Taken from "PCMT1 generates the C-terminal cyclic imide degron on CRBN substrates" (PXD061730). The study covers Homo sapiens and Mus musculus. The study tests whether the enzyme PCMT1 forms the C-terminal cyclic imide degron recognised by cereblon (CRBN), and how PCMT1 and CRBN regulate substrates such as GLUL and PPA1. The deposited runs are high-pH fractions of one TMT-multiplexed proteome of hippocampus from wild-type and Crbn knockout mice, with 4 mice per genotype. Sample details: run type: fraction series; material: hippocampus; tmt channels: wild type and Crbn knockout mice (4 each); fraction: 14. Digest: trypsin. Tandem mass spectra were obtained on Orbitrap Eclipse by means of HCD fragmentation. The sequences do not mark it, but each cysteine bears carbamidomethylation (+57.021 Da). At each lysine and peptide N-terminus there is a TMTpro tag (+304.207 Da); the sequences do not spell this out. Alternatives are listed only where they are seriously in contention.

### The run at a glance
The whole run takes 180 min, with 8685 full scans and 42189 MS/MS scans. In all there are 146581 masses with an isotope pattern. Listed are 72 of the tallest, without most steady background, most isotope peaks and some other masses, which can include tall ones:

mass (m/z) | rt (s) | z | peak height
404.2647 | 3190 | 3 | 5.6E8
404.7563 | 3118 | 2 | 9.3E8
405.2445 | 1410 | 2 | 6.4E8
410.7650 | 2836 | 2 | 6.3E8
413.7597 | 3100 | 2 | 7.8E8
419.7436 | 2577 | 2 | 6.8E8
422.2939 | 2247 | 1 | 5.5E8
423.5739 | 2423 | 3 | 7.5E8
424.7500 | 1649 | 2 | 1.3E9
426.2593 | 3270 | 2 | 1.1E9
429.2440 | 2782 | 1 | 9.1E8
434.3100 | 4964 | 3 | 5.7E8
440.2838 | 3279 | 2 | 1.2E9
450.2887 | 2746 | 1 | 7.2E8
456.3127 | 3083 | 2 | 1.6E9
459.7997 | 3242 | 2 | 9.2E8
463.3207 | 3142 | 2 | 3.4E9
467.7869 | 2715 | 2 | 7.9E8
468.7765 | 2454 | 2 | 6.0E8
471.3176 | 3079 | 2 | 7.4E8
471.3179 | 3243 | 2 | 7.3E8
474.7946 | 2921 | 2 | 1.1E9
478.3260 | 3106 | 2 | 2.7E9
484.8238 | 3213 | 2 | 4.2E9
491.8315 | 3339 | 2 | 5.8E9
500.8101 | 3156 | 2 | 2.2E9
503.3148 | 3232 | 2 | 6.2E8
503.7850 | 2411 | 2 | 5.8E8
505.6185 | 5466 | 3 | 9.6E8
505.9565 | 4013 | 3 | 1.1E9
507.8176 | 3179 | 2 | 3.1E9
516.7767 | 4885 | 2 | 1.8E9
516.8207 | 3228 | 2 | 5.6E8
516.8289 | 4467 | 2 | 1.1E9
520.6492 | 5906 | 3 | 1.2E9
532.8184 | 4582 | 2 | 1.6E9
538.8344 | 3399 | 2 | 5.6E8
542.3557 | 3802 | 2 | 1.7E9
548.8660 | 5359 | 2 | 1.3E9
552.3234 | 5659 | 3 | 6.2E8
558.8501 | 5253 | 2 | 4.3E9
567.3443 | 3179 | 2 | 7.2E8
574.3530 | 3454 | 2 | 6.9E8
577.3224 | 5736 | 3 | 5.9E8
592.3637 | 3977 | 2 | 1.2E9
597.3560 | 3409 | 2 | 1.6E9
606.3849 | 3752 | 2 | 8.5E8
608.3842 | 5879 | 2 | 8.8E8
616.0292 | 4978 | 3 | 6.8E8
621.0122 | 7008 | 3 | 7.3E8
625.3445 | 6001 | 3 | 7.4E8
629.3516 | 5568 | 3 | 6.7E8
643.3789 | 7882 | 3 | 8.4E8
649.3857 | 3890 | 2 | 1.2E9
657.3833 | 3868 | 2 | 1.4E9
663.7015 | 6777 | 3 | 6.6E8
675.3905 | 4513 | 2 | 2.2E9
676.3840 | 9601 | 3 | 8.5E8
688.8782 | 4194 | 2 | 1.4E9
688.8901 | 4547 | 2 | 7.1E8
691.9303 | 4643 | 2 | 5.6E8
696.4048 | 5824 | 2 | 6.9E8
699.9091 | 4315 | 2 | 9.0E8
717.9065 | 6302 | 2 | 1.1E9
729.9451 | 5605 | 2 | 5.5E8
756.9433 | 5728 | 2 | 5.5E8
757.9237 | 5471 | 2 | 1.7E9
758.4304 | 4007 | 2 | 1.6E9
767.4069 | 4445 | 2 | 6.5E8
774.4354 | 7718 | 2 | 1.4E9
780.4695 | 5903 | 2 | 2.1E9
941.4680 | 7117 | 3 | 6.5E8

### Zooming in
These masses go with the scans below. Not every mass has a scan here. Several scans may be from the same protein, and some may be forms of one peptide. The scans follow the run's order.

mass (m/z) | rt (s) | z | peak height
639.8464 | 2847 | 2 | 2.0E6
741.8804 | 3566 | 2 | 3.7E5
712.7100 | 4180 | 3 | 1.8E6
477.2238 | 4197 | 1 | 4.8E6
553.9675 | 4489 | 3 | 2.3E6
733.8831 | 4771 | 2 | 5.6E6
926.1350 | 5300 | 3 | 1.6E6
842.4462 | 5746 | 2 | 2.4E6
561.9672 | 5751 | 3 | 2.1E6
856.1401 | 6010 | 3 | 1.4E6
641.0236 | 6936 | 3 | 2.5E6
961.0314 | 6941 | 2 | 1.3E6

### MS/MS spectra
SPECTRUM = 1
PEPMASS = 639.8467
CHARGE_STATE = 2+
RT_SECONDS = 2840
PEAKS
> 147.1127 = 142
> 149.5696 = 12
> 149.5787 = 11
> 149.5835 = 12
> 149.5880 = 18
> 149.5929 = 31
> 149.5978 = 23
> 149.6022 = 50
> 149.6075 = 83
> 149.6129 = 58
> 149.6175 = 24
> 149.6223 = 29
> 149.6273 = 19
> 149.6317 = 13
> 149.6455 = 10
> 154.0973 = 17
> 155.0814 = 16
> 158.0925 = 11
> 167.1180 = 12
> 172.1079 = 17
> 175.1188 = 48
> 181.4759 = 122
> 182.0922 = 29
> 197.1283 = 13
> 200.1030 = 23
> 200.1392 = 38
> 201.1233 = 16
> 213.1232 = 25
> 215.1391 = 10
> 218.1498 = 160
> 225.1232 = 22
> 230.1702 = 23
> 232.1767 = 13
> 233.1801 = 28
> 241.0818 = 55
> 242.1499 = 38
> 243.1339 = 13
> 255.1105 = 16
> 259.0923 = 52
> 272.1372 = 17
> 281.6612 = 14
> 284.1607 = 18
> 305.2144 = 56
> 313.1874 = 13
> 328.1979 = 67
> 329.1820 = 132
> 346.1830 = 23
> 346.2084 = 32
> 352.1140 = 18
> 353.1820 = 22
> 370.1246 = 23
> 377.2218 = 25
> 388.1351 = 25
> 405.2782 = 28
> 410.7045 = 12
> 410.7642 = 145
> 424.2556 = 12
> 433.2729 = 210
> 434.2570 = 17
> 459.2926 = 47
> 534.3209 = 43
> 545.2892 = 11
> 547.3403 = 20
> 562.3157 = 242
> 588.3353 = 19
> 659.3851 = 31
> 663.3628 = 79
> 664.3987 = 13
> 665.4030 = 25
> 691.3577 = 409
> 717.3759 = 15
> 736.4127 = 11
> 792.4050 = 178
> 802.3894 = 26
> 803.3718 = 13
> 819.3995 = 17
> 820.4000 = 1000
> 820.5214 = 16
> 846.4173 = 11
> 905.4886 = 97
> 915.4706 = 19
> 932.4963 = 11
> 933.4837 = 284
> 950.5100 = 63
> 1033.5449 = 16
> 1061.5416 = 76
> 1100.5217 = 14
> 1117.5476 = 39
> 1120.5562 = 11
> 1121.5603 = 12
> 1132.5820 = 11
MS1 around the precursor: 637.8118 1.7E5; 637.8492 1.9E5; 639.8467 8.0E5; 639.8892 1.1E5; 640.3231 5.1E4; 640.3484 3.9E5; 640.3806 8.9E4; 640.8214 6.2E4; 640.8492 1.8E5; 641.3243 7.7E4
Call: unidentified

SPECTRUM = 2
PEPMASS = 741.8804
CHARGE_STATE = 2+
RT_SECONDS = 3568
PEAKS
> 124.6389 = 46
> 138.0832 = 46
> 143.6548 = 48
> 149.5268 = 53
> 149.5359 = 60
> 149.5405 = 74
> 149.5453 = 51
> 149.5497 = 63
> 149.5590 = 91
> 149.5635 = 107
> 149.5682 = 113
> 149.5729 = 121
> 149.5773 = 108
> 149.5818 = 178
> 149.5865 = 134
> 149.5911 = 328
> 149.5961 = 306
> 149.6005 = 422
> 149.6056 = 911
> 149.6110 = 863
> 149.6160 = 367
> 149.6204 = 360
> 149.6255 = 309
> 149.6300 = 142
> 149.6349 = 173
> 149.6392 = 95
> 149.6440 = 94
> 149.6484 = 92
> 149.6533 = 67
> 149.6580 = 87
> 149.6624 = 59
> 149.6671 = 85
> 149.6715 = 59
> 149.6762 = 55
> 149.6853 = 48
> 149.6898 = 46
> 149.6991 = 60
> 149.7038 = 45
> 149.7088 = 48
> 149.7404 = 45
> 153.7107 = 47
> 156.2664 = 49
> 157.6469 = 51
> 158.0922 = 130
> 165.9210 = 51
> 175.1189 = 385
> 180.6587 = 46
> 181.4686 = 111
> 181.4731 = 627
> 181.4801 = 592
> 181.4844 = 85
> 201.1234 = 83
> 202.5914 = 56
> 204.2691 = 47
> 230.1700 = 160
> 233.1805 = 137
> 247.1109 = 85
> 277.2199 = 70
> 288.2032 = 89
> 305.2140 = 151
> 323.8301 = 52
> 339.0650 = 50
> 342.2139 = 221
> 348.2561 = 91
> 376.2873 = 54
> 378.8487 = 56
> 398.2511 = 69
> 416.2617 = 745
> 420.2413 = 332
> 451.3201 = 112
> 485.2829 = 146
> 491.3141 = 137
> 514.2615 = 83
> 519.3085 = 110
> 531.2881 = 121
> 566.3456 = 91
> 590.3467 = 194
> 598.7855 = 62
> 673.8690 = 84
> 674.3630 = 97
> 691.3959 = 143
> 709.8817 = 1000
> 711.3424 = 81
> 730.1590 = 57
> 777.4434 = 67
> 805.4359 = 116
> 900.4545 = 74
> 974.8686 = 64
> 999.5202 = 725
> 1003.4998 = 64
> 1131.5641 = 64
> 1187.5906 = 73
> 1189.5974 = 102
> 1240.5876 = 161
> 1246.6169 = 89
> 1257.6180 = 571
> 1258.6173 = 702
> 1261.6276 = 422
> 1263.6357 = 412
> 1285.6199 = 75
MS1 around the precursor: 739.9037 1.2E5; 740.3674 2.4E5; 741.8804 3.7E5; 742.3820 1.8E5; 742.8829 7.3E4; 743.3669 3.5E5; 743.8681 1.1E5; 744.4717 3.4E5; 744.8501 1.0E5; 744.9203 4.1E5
Call: DVATNM(+15.99)DQIR
How sure: very likely
Competing matches: -
Protein: SAM and SH3 domain-containing protein 1 (Sash1, P59808)
Fragment assignments: y1 (175.1189) | y2 (288.2032) | y3 (416.2617) | y4 (531.2881) | b1 (420.2413) | b2 (519.3085) | b3 (590.3467) | b4 (691.3959) | b5 (805.4359) | y1-NH3 (158.0922) | y3-H2O (398.2511) | y4-NH3 (514.2615) | y8-CH4SO (900.4545) | y9-CH4SO (999.5202) | b7-CH4SO (1003.4998) | b8-CH4SO (1131.5641) | a2 (491.3141) | a5 (777.4434) | precursor-CH4SO++ (709.8817) | intact tag (305.2140)

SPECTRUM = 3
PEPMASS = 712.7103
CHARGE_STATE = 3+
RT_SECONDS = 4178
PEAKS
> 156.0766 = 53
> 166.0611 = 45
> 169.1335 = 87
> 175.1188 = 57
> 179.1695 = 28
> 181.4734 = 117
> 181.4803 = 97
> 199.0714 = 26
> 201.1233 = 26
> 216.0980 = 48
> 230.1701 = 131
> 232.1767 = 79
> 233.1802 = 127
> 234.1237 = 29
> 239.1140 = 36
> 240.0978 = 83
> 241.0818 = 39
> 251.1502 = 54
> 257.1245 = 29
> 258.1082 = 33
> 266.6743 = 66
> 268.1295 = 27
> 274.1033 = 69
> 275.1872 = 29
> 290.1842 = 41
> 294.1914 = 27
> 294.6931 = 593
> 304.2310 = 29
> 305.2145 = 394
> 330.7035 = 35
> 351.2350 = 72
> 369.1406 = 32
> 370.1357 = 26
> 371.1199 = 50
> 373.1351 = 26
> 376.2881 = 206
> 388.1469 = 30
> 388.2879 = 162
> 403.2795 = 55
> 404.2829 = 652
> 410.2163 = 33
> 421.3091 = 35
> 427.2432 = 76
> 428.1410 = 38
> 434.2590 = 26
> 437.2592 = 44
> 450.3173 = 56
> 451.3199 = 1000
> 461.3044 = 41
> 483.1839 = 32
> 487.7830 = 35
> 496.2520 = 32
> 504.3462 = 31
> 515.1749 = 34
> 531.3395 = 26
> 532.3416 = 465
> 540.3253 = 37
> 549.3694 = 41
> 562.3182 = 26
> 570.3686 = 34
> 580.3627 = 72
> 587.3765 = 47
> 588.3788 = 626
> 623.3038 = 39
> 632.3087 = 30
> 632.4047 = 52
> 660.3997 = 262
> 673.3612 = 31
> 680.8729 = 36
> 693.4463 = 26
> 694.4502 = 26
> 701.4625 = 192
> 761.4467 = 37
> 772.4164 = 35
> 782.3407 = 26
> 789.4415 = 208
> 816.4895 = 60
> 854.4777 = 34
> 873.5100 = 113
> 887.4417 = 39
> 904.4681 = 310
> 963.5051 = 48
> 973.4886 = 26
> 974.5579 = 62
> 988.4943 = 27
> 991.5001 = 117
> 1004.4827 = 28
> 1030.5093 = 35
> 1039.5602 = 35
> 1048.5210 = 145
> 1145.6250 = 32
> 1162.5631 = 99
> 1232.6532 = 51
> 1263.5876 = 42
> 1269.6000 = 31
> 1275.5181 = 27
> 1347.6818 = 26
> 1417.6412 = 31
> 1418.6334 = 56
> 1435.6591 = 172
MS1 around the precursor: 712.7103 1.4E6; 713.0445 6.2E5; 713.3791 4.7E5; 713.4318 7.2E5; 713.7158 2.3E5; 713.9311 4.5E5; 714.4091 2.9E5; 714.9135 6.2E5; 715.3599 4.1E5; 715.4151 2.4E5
Call: VQQEDSGNTGDIHK
How sure: near certain
Competing matches: -
Protein: Protein TASOR (Tasor, Q69ZR9)
Fragment assignments: y1 (451.3199) | y2 (588.3788) | y2++ (294.6931) | y3 (701.4625) | y3++ (351.2350) | y4 (816.4895) | y5 (873.5100) | y5++ (437.2592) | y6 (974.5579) | y6++ (487.7830) | y8 (1145.6250) | y9 (1232.6532) | y10 (1347.6818) | b1 (404.2829) | b2 (532.3416) | b3 (660.3997) | b4 (789.4415) | b5 (904.4681) | b6 (991.5001) | b7 (1048.5210) | b8 (1162.5631) | b11 (1435.6591) | y2-H2O (570.3686) | b4-NH3 (772.4164) | b5-NH3 (887.4417) | b6-H2O (973.4886) | b7-H2O (1030.5093) | b11-H2O (1417.6412) | b11-NH3 (1418.6334) | a1 (376.2881) | a2 (504.3462) | a3 (632.4047) | a4 (761.4467) | a6 (963.5051) | internal-NT (216.0980) | internal-QE-H2O (240.0978) | internal-IH (251.1502) | internal-QQ (257.1245) | internal-QE (258.1082) | internal-TGD (274.1033) | internal-QED (373.1351) | internal-NTGD (388.1469) | intact tag (305.2145)

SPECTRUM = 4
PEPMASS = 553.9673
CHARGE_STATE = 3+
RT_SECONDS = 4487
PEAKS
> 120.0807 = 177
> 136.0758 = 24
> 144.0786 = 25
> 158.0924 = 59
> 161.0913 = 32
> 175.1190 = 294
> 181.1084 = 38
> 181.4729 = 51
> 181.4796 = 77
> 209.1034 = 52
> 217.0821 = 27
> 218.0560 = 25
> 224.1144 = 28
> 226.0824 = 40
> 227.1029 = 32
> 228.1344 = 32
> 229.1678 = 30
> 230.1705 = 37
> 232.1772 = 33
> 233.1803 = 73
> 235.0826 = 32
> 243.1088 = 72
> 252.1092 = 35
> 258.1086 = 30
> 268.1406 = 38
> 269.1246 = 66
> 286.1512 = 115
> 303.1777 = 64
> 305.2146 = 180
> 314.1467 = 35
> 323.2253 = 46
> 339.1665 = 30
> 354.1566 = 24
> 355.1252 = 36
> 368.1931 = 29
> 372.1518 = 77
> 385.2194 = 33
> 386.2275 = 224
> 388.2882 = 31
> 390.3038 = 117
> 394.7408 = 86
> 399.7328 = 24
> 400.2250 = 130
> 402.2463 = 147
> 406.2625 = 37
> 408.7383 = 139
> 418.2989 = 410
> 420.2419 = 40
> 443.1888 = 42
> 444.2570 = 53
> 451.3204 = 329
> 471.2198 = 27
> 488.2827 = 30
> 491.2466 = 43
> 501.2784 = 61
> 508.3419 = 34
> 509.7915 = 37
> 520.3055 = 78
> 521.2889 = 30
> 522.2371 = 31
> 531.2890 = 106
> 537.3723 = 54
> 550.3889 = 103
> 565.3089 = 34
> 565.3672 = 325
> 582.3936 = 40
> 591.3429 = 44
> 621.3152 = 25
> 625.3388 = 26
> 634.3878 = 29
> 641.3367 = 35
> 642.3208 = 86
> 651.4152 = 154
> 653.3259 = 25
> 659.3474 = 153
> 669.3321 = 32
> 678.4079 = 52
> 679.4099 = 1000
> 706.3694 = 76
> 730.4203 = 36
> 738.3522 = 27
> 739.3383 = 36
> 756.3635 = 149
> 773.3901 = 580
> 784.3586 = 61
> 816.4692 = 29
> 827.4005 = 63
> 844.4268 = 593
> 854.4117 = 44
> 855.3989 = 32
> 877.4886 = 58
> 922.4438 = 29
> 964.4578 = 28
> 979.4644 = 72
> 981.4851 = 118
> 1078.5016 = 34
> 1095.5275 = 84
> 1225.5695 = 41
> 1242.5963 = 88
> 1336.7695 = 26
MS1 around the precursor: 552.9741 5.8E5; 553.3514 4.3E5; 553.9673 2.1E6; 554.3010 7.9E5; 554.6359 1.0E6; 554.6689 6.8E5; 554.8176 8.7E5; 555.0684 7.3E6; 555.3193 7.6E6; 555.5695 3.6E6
Call: LFNHANQEVQR
How sure: near certain
Competing matches: -
Protein: Plakophilin-3 (Pkp3, Q9QY23)
Fragment assignments: y1 (175.1190) | y2 (303.1777) | y3 (402.2463) | y4 (531.2890) | y5 (659.3474) | y6 (773.3901) | y7 (844.4268) | y8 (981.4851) | y8++ (491.2466) | y9 (1095.5275) | y10 (1242.5963) | b1 (418.2989) | b2 (565.3672) | b3 (679.4099) | b4 (816.4692) | b4++ (408.7383) | b5++ (444.2570) | b6++ (501.2784) | b7++ (565.3089) | y1-NH3 (158.0924) | y2-NH3 (286.1512) | y3-NH3 (385.2194) | y5-H2O (641.3367) | y5-NH3 (642.3208) | y6-NH3 (756.3635) | y7-NH3 (827.4005) | y8-NH3 (964.4578) | y9-NH3 (1078.5016) | y10-NH3 (1225.5695) | b4-H2O++ (399.7328) | b4-NH3++ (400.2250) | b8-NH3++ (621.3152) | a1 (390.3038) | a2 (537.3723) | a3 (651.4152) | internal-HA-CO (181.1084) | internal-HA (209.1034) | internal-NH-CO (224.1144) | internal-VQ (228.1344) | internal-NQ (243.1088) | internal-NH (252.1092) | internal-QE (258.1086) | internal-ANQ (314.1467) | internal-NQE (372.1518) | internal-ANQE (443.1888) | internal-NQEV (471.2198) | F immonium (120.0807) | intact tag (305.2146)

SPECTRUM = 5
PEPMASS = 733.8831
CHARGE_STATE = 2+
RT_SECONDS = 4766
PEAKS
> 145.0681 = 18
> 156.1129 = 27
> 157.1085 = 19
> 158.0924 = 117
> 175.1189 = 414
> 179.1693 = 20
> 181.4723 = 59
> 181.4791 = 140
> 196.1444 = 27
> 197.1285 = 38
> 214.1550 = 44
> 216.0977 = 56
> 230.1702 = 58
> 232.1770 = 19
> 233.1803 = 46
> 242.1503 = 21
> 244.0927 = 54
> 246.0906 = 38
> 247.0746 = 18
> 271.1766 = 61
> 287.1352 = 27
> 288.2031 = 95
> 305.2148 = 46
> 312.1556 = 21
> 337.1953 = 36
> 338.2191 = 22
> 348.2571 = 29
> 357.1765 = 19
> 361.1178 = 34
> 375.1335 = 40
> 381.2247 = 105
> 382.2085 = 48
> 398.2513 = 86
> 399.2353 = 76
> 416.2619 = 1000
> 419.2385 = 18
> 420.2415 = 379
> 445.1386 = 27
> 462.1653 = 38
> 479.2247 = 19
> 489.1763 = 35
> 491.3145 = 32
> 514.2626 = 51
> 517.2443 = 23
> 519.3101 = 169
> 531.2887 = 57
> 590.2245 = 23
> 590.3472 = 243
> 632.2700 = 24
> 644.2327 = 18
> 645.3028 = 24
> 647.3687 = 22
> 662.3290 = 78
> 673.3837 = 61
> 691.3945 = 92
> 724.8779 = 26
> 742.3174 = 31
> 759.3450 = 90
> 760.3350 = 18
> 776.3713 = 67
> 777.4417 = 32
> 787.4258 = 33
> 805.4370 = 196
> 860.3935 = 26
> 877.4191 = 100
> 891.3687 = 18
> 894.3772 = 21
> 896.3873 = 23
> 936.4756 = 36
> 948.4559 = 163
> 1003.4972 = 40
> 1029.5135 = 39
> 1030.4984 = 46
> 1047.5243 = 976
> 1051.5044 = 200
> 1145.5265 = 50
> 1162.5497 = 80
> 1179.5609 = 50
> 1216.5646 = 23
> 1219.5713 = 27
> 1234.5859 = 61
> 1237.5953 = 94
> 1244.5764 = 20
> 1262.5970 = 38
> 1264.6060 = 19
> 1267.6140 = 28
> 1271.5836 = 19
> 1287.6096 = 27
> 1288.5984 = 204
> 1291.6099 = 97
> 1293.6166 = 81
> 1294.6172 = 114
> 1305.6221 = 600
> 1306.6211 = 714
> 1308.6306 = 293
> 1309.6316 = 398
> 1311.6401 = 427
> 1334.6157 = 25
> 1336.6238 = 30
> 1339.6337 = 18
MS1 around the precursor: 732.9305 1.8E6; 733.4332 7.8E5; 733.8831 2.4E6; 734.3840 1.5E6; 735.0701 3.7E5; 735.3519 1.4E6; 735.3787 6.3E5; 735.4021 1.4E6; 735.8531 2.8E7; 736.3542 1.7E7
Relative to scan 2, this peptide measures about 15.99 Da lighter. Shared peaks include that scan's b2, b3, b4, b5, y1, y2, y3 and y4.
Call: DVATNMDQIR
How sure: near certain
Competing matches: -
Protein: SAM and SH3 domain-containing protein 1 (Sash1, P59808)
Fragment assignments: y1 (175.1189) | y2 (288.2031) | y3 (416.2619) | y4 (531.2887) | y5 (662.3290) | y6 (776.3713) | y7 (877.4191) | y8 (948.4559) | y9 (1047.5243) | b1 (420.2415) | b2 (519.3101) | b3 (590.3472) | b4 (691.3945) | b5 (805.4370) | b6 (936.4756) | b7 (1051.5044) | b8 (1179.5609) | y1-H2O (157.1085) | y1-NH3 (158.0924) | y2-NH3 (271.1766) | y3-H2O (398.2513) | y3-NH3 (399.2353) | y4-NH3 (514.2626) | y5-NH3 (645.3028) | y6-NH3 (759.3450) | y7-NH3 (860.3935) | y9-H2O (1029.5135) | y9-NH3 (1030.4984) | b4-H2O (673.3837) | b5-H2O (787.4258) | a2 (491.3145) | a5 (777.4417) | precursor-H2O++ (724.8779) | internal-QI-CO (214.1550) | internal-TN (216.0977) | internal-QI (242.1503) | internal-DQ (244.0927) | internal-NM (246.0906) | internal-MD (247.0746) | internal-ATN (287.1352) | internal-DQI (357.1765) | internal-NMD (361.1178) | internal-MDQ (375.1335) | internal-TNMD (462.1653) | internal-NMDQ (489.1763) | intact tag (305.2148)

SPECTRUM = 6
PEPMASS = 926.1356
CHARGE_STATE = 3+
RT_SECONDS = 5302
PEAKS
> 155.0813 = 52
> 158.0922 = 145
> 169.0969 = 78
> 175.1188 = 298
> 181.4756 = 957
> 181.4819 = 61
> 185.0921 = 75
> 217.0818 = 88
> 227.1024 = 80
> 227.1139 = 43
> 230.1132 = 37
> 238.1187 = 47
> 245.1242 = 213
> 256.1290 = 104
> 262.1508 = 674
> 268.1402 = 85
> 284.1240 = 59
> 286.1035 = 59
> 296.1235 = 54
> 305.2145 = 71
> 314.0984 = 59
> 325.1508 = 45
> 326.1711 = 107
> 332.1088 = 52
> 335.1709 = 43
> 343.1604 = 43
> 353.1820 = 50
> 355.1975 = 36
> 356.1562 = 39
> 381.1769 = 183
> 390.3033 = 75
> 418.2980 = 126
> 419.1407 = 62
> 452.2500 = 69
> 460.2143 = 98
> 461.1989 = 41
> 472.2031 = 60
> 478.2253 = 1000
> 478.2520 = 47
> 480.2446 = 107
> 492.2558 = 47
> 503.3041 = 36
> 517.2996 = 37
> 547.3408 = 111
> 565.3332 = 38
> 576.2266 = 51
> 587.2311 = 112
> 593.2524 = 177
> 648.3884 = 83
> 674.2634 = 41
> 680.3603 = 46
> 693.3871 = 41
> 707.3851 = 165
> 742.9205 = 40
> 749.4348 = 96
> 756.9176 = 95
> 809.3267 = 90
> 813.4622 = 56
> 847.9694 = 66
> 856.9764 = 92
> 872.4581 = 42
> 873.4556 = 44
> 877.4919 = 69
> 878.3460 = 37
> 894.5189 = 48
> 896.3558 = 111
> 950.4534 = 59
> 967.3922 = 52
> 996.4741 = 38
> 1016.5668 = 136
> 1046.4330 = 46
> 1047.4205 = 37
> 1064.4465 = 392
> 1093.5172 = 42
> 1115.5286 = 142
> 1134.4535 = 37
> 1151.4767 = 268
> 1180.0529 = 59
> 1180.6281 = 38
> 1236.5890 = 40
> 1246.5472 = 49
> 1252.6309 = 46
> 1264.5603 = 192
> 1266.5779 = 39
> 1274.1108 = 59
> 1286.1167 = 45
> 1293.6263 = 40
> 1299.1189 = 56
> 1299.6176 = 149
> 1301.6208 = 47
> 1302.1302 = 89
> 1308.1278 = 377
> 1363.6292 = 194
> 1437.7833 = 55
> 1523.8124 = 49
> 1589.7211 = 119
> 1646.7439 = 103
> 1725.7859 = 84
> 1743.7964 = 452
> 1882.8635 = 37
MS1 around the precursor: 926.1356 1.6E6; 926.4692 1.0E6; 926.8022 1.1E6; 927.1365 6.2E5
Call: LETTQRPGPEVLSPASSEDSESR
How sure: near certain
Competing matches: -
Protein: Kinesin-like protein KIF1A (Kif1a, P33173)
Fragment assignments: y1 (175.1188) | y2 (262.1508) | y4 (478.2253) | y5 (593.2524) | y7 (809.3267) | y8 (896.3558) | y9 (967.3922) | y10 (1064.4465) | y11 (1151.4767) | y12 (1264.5603) | y13 (1363.6292) | y15 (1589.7211) | y16 (1646.7439) | y17 (1743.7964) | y18++ (950.4534) | y21++ (1115.5286) | y22++ (1180.0529) | b1 (418.2980) | b2 (547.3408) | b3 (648.3884) | b4 (749.4348) | b5 (877.4919) | b6++ (517.2996) | b10++ (707.3851) | b11++ (756.9176) | b12++ (813.4622) | b13++ (856.9764) | y1-NH3 (158.0922) | y2-NH3 (245.1242) | y4-H2O (460.2143) | y4-NH3 (461.1989) | y5-NH3 (576.2266) | y8-H2O (878.3460) | y10-H2O (1046.4330) | y10-NH3 (1047.4205) | y11-NH3 (1134.4535) | y12-H2O (1246.5472) | y17-H2O (1725.7859) | y18-NH3 (1882.8635) | b6-NH3 (1016.5668) | b13-H2O++ (847.9694) | a1 (390.3033) | internal-PG (155.0813) | internal-PA (169.0969) | internal-SP (185.0921) | internal-SE (217.0818) | internal-PE (227.1024) | internal-TQ (230.1132) | internal-SPA-H2O (238.1187) | internal-SPA (256.1290) | internal-GPE (284.1240) | internal-SED-H2O (314.0984) | internal-PEV (326.1711) | internal-SED (332.1088) | internal-SPAS (343.1604) | internal-PGPE (381.1769) | internal-SSED (419.1407) | internal-PASSE (472.2031) | internal-PGPEV (480.2446) | internal-PASSED (587.2311) | intact tag (305.2145)

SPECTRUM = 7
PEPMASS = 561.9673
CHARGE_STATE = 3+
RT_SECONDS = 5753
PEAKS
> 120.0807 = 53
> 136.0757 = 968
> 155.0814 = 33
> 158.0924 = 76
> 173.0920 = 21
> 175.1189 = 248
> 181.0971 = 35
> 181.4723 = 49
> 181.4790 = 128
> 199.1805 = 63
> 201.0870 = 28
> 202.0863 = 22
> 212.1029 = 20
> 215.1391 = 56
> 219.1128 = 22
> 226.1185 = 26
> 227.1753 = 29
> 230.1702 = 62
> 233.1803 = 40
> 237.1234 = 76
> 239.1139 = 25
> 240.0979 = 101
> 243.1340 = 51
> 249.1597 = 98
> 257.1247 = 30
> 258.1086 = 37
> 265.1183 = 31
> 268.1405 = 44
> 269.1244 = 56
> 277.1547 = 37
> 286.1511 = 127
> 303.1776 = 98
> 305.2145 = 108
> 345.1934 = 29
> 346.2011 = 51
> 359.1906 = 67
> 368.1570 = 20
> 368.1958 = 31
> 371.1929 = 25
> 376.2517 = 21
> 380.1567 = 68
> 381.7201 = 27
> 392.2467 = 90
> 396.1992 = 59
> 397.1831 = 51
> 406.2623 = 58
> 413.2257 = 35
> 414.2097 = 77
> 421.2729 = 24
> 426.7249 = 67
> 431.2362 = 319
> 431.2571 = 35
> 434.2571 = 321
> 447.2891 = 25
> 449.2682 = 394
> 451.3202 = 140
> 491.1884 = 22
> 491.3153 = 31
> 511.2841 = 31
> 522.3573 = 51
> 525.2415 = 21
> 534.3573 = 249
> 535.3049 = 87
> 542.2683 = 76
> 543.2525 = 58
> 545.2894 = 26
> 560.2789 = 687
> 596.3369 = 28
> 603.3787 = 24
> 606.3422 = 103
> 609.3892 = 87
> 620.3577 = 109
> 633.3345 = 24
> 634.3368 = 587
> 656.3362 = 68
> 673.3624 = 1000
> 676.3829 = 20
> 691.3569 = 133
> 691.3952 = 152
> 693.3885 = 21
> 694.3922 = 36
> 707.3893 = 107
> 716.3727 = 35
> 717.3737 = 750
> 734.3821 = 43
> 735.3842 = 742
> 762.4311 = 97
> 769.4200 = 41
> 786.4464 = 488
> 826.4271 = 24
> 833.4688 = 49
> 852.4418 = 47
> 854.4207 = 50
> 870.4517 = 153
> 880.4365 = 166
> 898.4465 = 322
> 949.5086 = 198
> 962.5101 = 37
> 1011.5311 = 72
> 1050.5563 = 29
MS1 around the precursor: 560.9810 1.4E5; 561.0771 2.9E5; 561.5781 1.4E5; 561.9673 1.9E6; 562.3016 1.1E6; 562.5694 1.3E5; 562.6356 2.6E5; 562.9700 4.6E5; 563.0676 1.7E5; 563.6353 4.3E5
Call: EEATYLLEQQR
How sure: near certain
Competing matches: -
Protein: Kinesin-like protein KIF1A (Kif1a, P33173)
Fragment assignments: y1 (175.1189) | y2 (303.1776) | y3 (431.2362) | y4 (560.2789) | y5 (673.3624) | y6 (786.4464) | y7 (949.5086) | y8 (1050.5563) | b1 (434.2571) | b3 (634.3368) | b4 (735.3842) | b5 (898.4465) | b6 (1011.5311) | y1-NH3 (158.0924) | y2-NH3 (286.1511) | y3-H2O (413.2257) | y3-NH3 (414.2097) | y4-H2O (542.2683) | y4-NH3 (543.2525) | y5-NH3 (656.3362) | y6-NH3 (769.4200) | b2-H2O (545.2894) | b4-H2O (717.3737) | b5-H2O (880.4365) | a1 (406.2623) | a2 (535.3049) | a3 (606.3422) | a4 (707.3893) | a5 (870.4517) | internal-AT-H2O (155.0814) | internal-AT (173.0920) | internal-LL-CO (199.1805) | internal-EA (201.0870) | internal-LE-CO (215.1391) | internal-LL (227.1753) | internal-TY-CO (237.1234) | internal-EQ-H2O (240.0979) | internal-LE (243.1340) | internal-YL-CO (249.1597) | internal-QQ (257.1247) | internal-EQ (258.1086) | internal-TY (265.1183) | internal-YL (277.1547) | internal-LEQ (371.1929) | Y immonium (136.0757) | intact tag (305.2145)
Looks chimeric with: SVEAAAELSAK/3 at m/z 562.00, with y1 (451.3202) | b2 (491.3153) | y2 (522.3573) | y3 (609.3892) | b3 (620.3577) | b4 (691.3952) | b5 (762.4311) | b6 (833.4688) | b7 (962.5101)

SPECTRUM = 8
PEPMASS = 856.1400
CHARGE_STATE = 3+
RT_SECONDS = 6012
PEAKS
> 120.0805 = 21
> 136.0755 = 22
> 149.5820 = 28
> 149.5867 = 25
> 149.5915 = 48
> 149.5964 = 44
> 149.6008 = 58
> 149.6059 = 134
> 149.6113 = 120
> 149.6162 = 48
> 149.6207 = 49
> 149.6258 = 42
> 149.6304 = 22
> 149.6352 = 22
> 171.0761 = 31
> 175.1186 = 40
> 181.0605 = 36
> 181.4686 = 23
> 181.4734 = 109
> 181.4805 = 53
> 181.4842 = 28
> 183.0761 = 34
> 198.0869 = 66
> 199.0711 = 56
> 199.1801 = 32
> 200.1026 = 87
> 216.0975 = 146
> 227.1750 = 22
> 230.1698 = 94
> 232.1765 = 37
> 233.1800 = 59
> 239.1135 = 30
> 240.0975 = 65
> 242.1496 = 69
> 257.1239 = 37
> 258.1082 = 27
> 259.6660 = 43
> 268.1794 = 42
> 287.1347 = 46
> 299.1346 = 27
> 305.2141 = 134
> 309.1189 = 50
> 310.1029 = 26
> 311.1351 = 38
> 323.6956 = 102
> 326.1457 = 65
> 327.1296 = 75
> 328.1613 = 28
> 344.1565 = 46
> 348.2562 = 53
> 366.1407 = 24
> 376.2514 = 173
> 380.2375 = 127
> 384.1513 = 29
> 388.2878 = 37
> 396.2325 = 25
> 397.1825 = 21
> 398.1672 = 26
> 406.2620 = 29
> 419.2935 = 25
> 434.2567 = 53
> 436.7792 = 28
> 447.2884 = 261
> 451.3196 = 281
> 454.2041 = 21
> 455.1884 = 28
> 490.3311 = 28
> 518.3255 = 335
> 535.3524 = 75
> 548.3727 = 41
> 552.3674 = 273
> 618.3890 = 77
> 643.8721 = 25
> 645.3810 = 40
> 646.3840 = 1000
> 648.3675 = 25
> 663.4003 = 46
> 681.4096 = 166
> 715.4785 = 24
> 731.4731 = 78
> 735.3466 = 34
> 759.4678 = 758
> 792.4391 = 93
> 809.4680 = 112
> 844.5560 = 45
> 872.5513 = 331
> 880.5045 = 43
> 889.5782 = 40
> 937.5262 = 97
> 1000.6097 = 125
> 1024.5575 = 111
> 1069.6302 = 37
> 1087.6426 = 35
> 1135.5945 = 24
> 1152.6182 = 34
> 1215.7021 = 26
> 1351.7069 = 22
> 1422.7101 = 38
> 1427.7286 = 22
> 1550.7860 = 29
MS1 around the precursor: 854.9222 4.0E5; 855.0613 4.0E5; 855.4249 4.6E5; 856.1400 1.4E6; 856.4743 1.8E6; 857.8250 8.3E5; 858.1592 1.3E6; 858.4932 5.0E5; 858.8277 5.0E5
Call: AAAQLLQSQAQQSGAQQ(+0.98)TK
How sure: near certain
Competing matches: -
Protein: Septin-11 (Septin11, Q8C1B7)
Fragment assignments: y1 (451.3196) | y2 (552.3674) | y3 (681.4096) | y4 (809.4680) | y5 (880.5045) | y6 (937.5262) | y7 (1024.5575) | y8 (1152.6182) | y10 (1351.7069) | b1 (376.2514) | b2 (447.2884) | b3 (518.3255) | b4 (646.3840) | b5 (759.4678) | b6 (872.5513) | b7 (1000.6097) | b8 (1087.6426) | b9 (1215.7021) | y3-H2O (663.4003) | y4-NH3 (792.4391) | y4-H2O++ (396.2325) | y8-NH3 (1135.5945) | b8-H2O (1069.6302) | a1 (348.2562) | a2 (419.2935) | a3 (490.3311) | a4 (618.3890) | a5 (731.4731) | a6 (844.5560) | internal-QS-H2O (198.0869) | internal-LL-CO (199.1801) | internal-AQ (200.1026) | internal-QS (216.0975) | internal-LL (227.1750) | internal-QL (242.1496) | internal-QQ (257.1239) | internal-QQ(+0.98) (258.1082) | internal-SQA (287.1347) | internal-QSQ-H2O (326.1457) | internal-QAQ (328.1613) | internal-QSQ (344.1565) | intact tag (305.2141)

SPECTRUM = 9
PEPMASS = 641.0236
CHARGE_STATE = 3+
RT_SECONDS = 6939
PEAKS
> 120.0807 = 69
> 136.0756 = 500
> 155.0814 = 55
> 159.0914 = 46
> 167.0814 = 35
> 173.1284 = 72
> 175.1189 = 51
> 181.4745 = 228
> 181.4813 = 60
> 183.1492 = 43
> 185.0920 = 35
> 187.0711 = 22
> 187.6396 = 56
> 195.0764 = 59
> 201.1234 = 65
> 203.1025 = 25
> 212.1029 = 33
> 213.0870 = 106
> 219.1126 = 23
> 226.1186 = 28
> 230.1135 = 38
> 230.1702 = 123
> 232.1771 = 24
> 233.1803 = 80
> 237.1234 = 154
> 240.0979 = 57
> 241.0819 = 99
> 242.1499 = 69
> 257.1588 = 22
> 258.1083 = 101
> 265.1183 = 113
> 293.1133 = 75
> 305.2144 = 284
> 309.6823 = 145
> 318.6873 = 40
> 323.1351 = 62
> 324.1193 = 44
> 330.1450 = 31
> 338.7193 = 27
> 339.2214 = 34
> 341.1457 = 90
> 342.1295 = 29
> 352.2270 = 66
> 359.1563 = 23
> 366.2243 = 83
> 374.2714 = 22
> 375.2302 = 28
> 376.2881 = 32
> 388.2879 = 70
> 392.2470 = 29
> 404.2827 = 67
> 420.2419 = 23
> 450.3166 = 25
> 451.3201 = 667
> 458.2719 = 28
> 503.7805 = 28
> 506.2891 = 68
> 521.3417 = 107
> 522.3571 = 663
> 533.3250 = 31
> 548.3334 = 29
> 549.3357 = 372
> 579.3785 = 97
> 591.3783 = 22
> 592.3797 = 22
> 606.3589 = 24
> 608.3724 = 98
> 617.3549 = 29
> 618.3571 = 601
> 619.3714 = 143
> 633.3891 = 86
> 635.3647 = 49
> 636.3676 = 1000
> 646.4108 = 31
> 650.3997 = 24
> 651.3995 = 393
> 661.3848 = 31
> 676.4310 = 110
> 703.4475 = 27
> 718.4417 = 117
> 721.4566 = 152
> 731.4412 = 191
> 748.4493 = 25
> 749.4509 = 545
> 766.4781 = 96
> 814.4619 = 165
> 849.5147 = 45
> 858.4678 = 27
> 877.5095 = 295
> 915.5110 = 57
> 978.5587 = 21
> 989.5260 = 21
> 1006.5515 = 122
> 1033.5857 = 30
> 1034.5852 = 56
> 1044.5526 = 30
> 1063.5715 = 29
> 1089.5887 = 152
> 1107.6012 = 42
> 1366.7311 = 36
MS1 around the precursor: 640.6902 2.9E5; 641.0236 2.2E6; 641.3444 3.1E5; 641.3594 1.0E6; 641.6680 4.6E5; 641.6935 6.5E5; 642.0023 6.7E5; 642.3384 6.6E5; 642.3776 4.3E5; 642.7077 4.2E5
Call: PFSLQETYEAK
How sure: near certain
Competing matches: -
Protein: Septin-11 (Septin11, Q8C1B7) (or a close relative)
Fragment assignments: y1 (451.3201) | y2 (522.3571) | y3 (651.3995) | y4 (814.4619) | y5 (915.5110) | y6 (1044.5526) | b2 (549.3357) | b3 (636.3676) | b4 (749.4509) | b5 (877.5095) | b6 (1006.5515) | b7 (1107.6012) | y3-H2O (633.3891) | b3-H2O (618.3571) | b4-H2O (731.4412) | b6-NH3 (989.5260) | b7-H2O (1089.5887) | a1 (374.2714) | a2 (521.3417) | a3 (608.3724) | a4 (721.4566) | a5 (849.5147) | a6 (978.5587) | internal-SL-CO (173.1284) | internal-SL (201.1234) | internal-QE-CO (230.1135) | internal-TY-CO (237.1234) | internal-QE-H2O (240.0979) | internal-LQ (242.1499) | internal-QE (258.1083) | internal-TY (265.1183) | internal-YE (293.1133) | internal-QET-H2O (341.1457) | internal-QET (359.1563) | F immonium (120.0807) | Y immonium (136.0756) | intact tag (305.2144)

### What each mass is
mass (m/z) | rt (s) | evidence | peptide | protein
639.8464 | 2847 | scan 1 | not assigned | -
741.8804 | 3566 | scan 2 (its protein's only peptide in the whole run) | DVATNM(+15.99)DQIR | Sash1 (rests on one peptide)
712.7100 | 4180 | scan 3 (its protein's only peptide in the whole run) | VQQEDSGNTGDIHK | Tasor (rests on one peptide)
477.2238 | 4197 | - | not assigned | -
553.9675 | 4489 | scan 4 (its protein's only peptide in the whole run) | LFNHANQEVQR | Pkp3 (rests on one peptide)
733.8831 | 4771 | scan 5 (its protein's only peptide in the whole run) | DVATNMDQIR | Sash1 (rests on one peptide)
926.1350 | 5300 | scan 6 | LETTQRPGPEVLSPASSEDSESR | Kif1a
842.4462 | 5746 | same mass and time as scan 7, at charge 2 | EEATYLLEQQR | Kif1a
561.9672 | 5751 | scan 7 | EEATYLLEQQR | Kif1a
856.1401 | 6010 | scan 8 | AAAQLLQSQAQQSGAQQ(+0.98)TK | Septin11
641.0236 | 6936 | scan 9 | PFSLQETYEAK | Septin11 (or a close relative)
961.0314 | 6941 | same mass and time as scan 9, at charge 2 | PFSLQETYEAK | Septin11 (or a close relative)

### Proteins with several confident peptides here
- Scans 6 and 7: 2 peptides of Kinesin-like protein KIF1A (Kif1a, P33173). These scans cover residues 654-664 and 1406-1428 of its 1695 residues.
- Scans 8 and 9: 2 peptides of Septin-11 (Septin11, Q8C1B7). These scans cover residues 316-326 and 400-418 of its 431 residues. 1 of the peptides could also come from a close relative.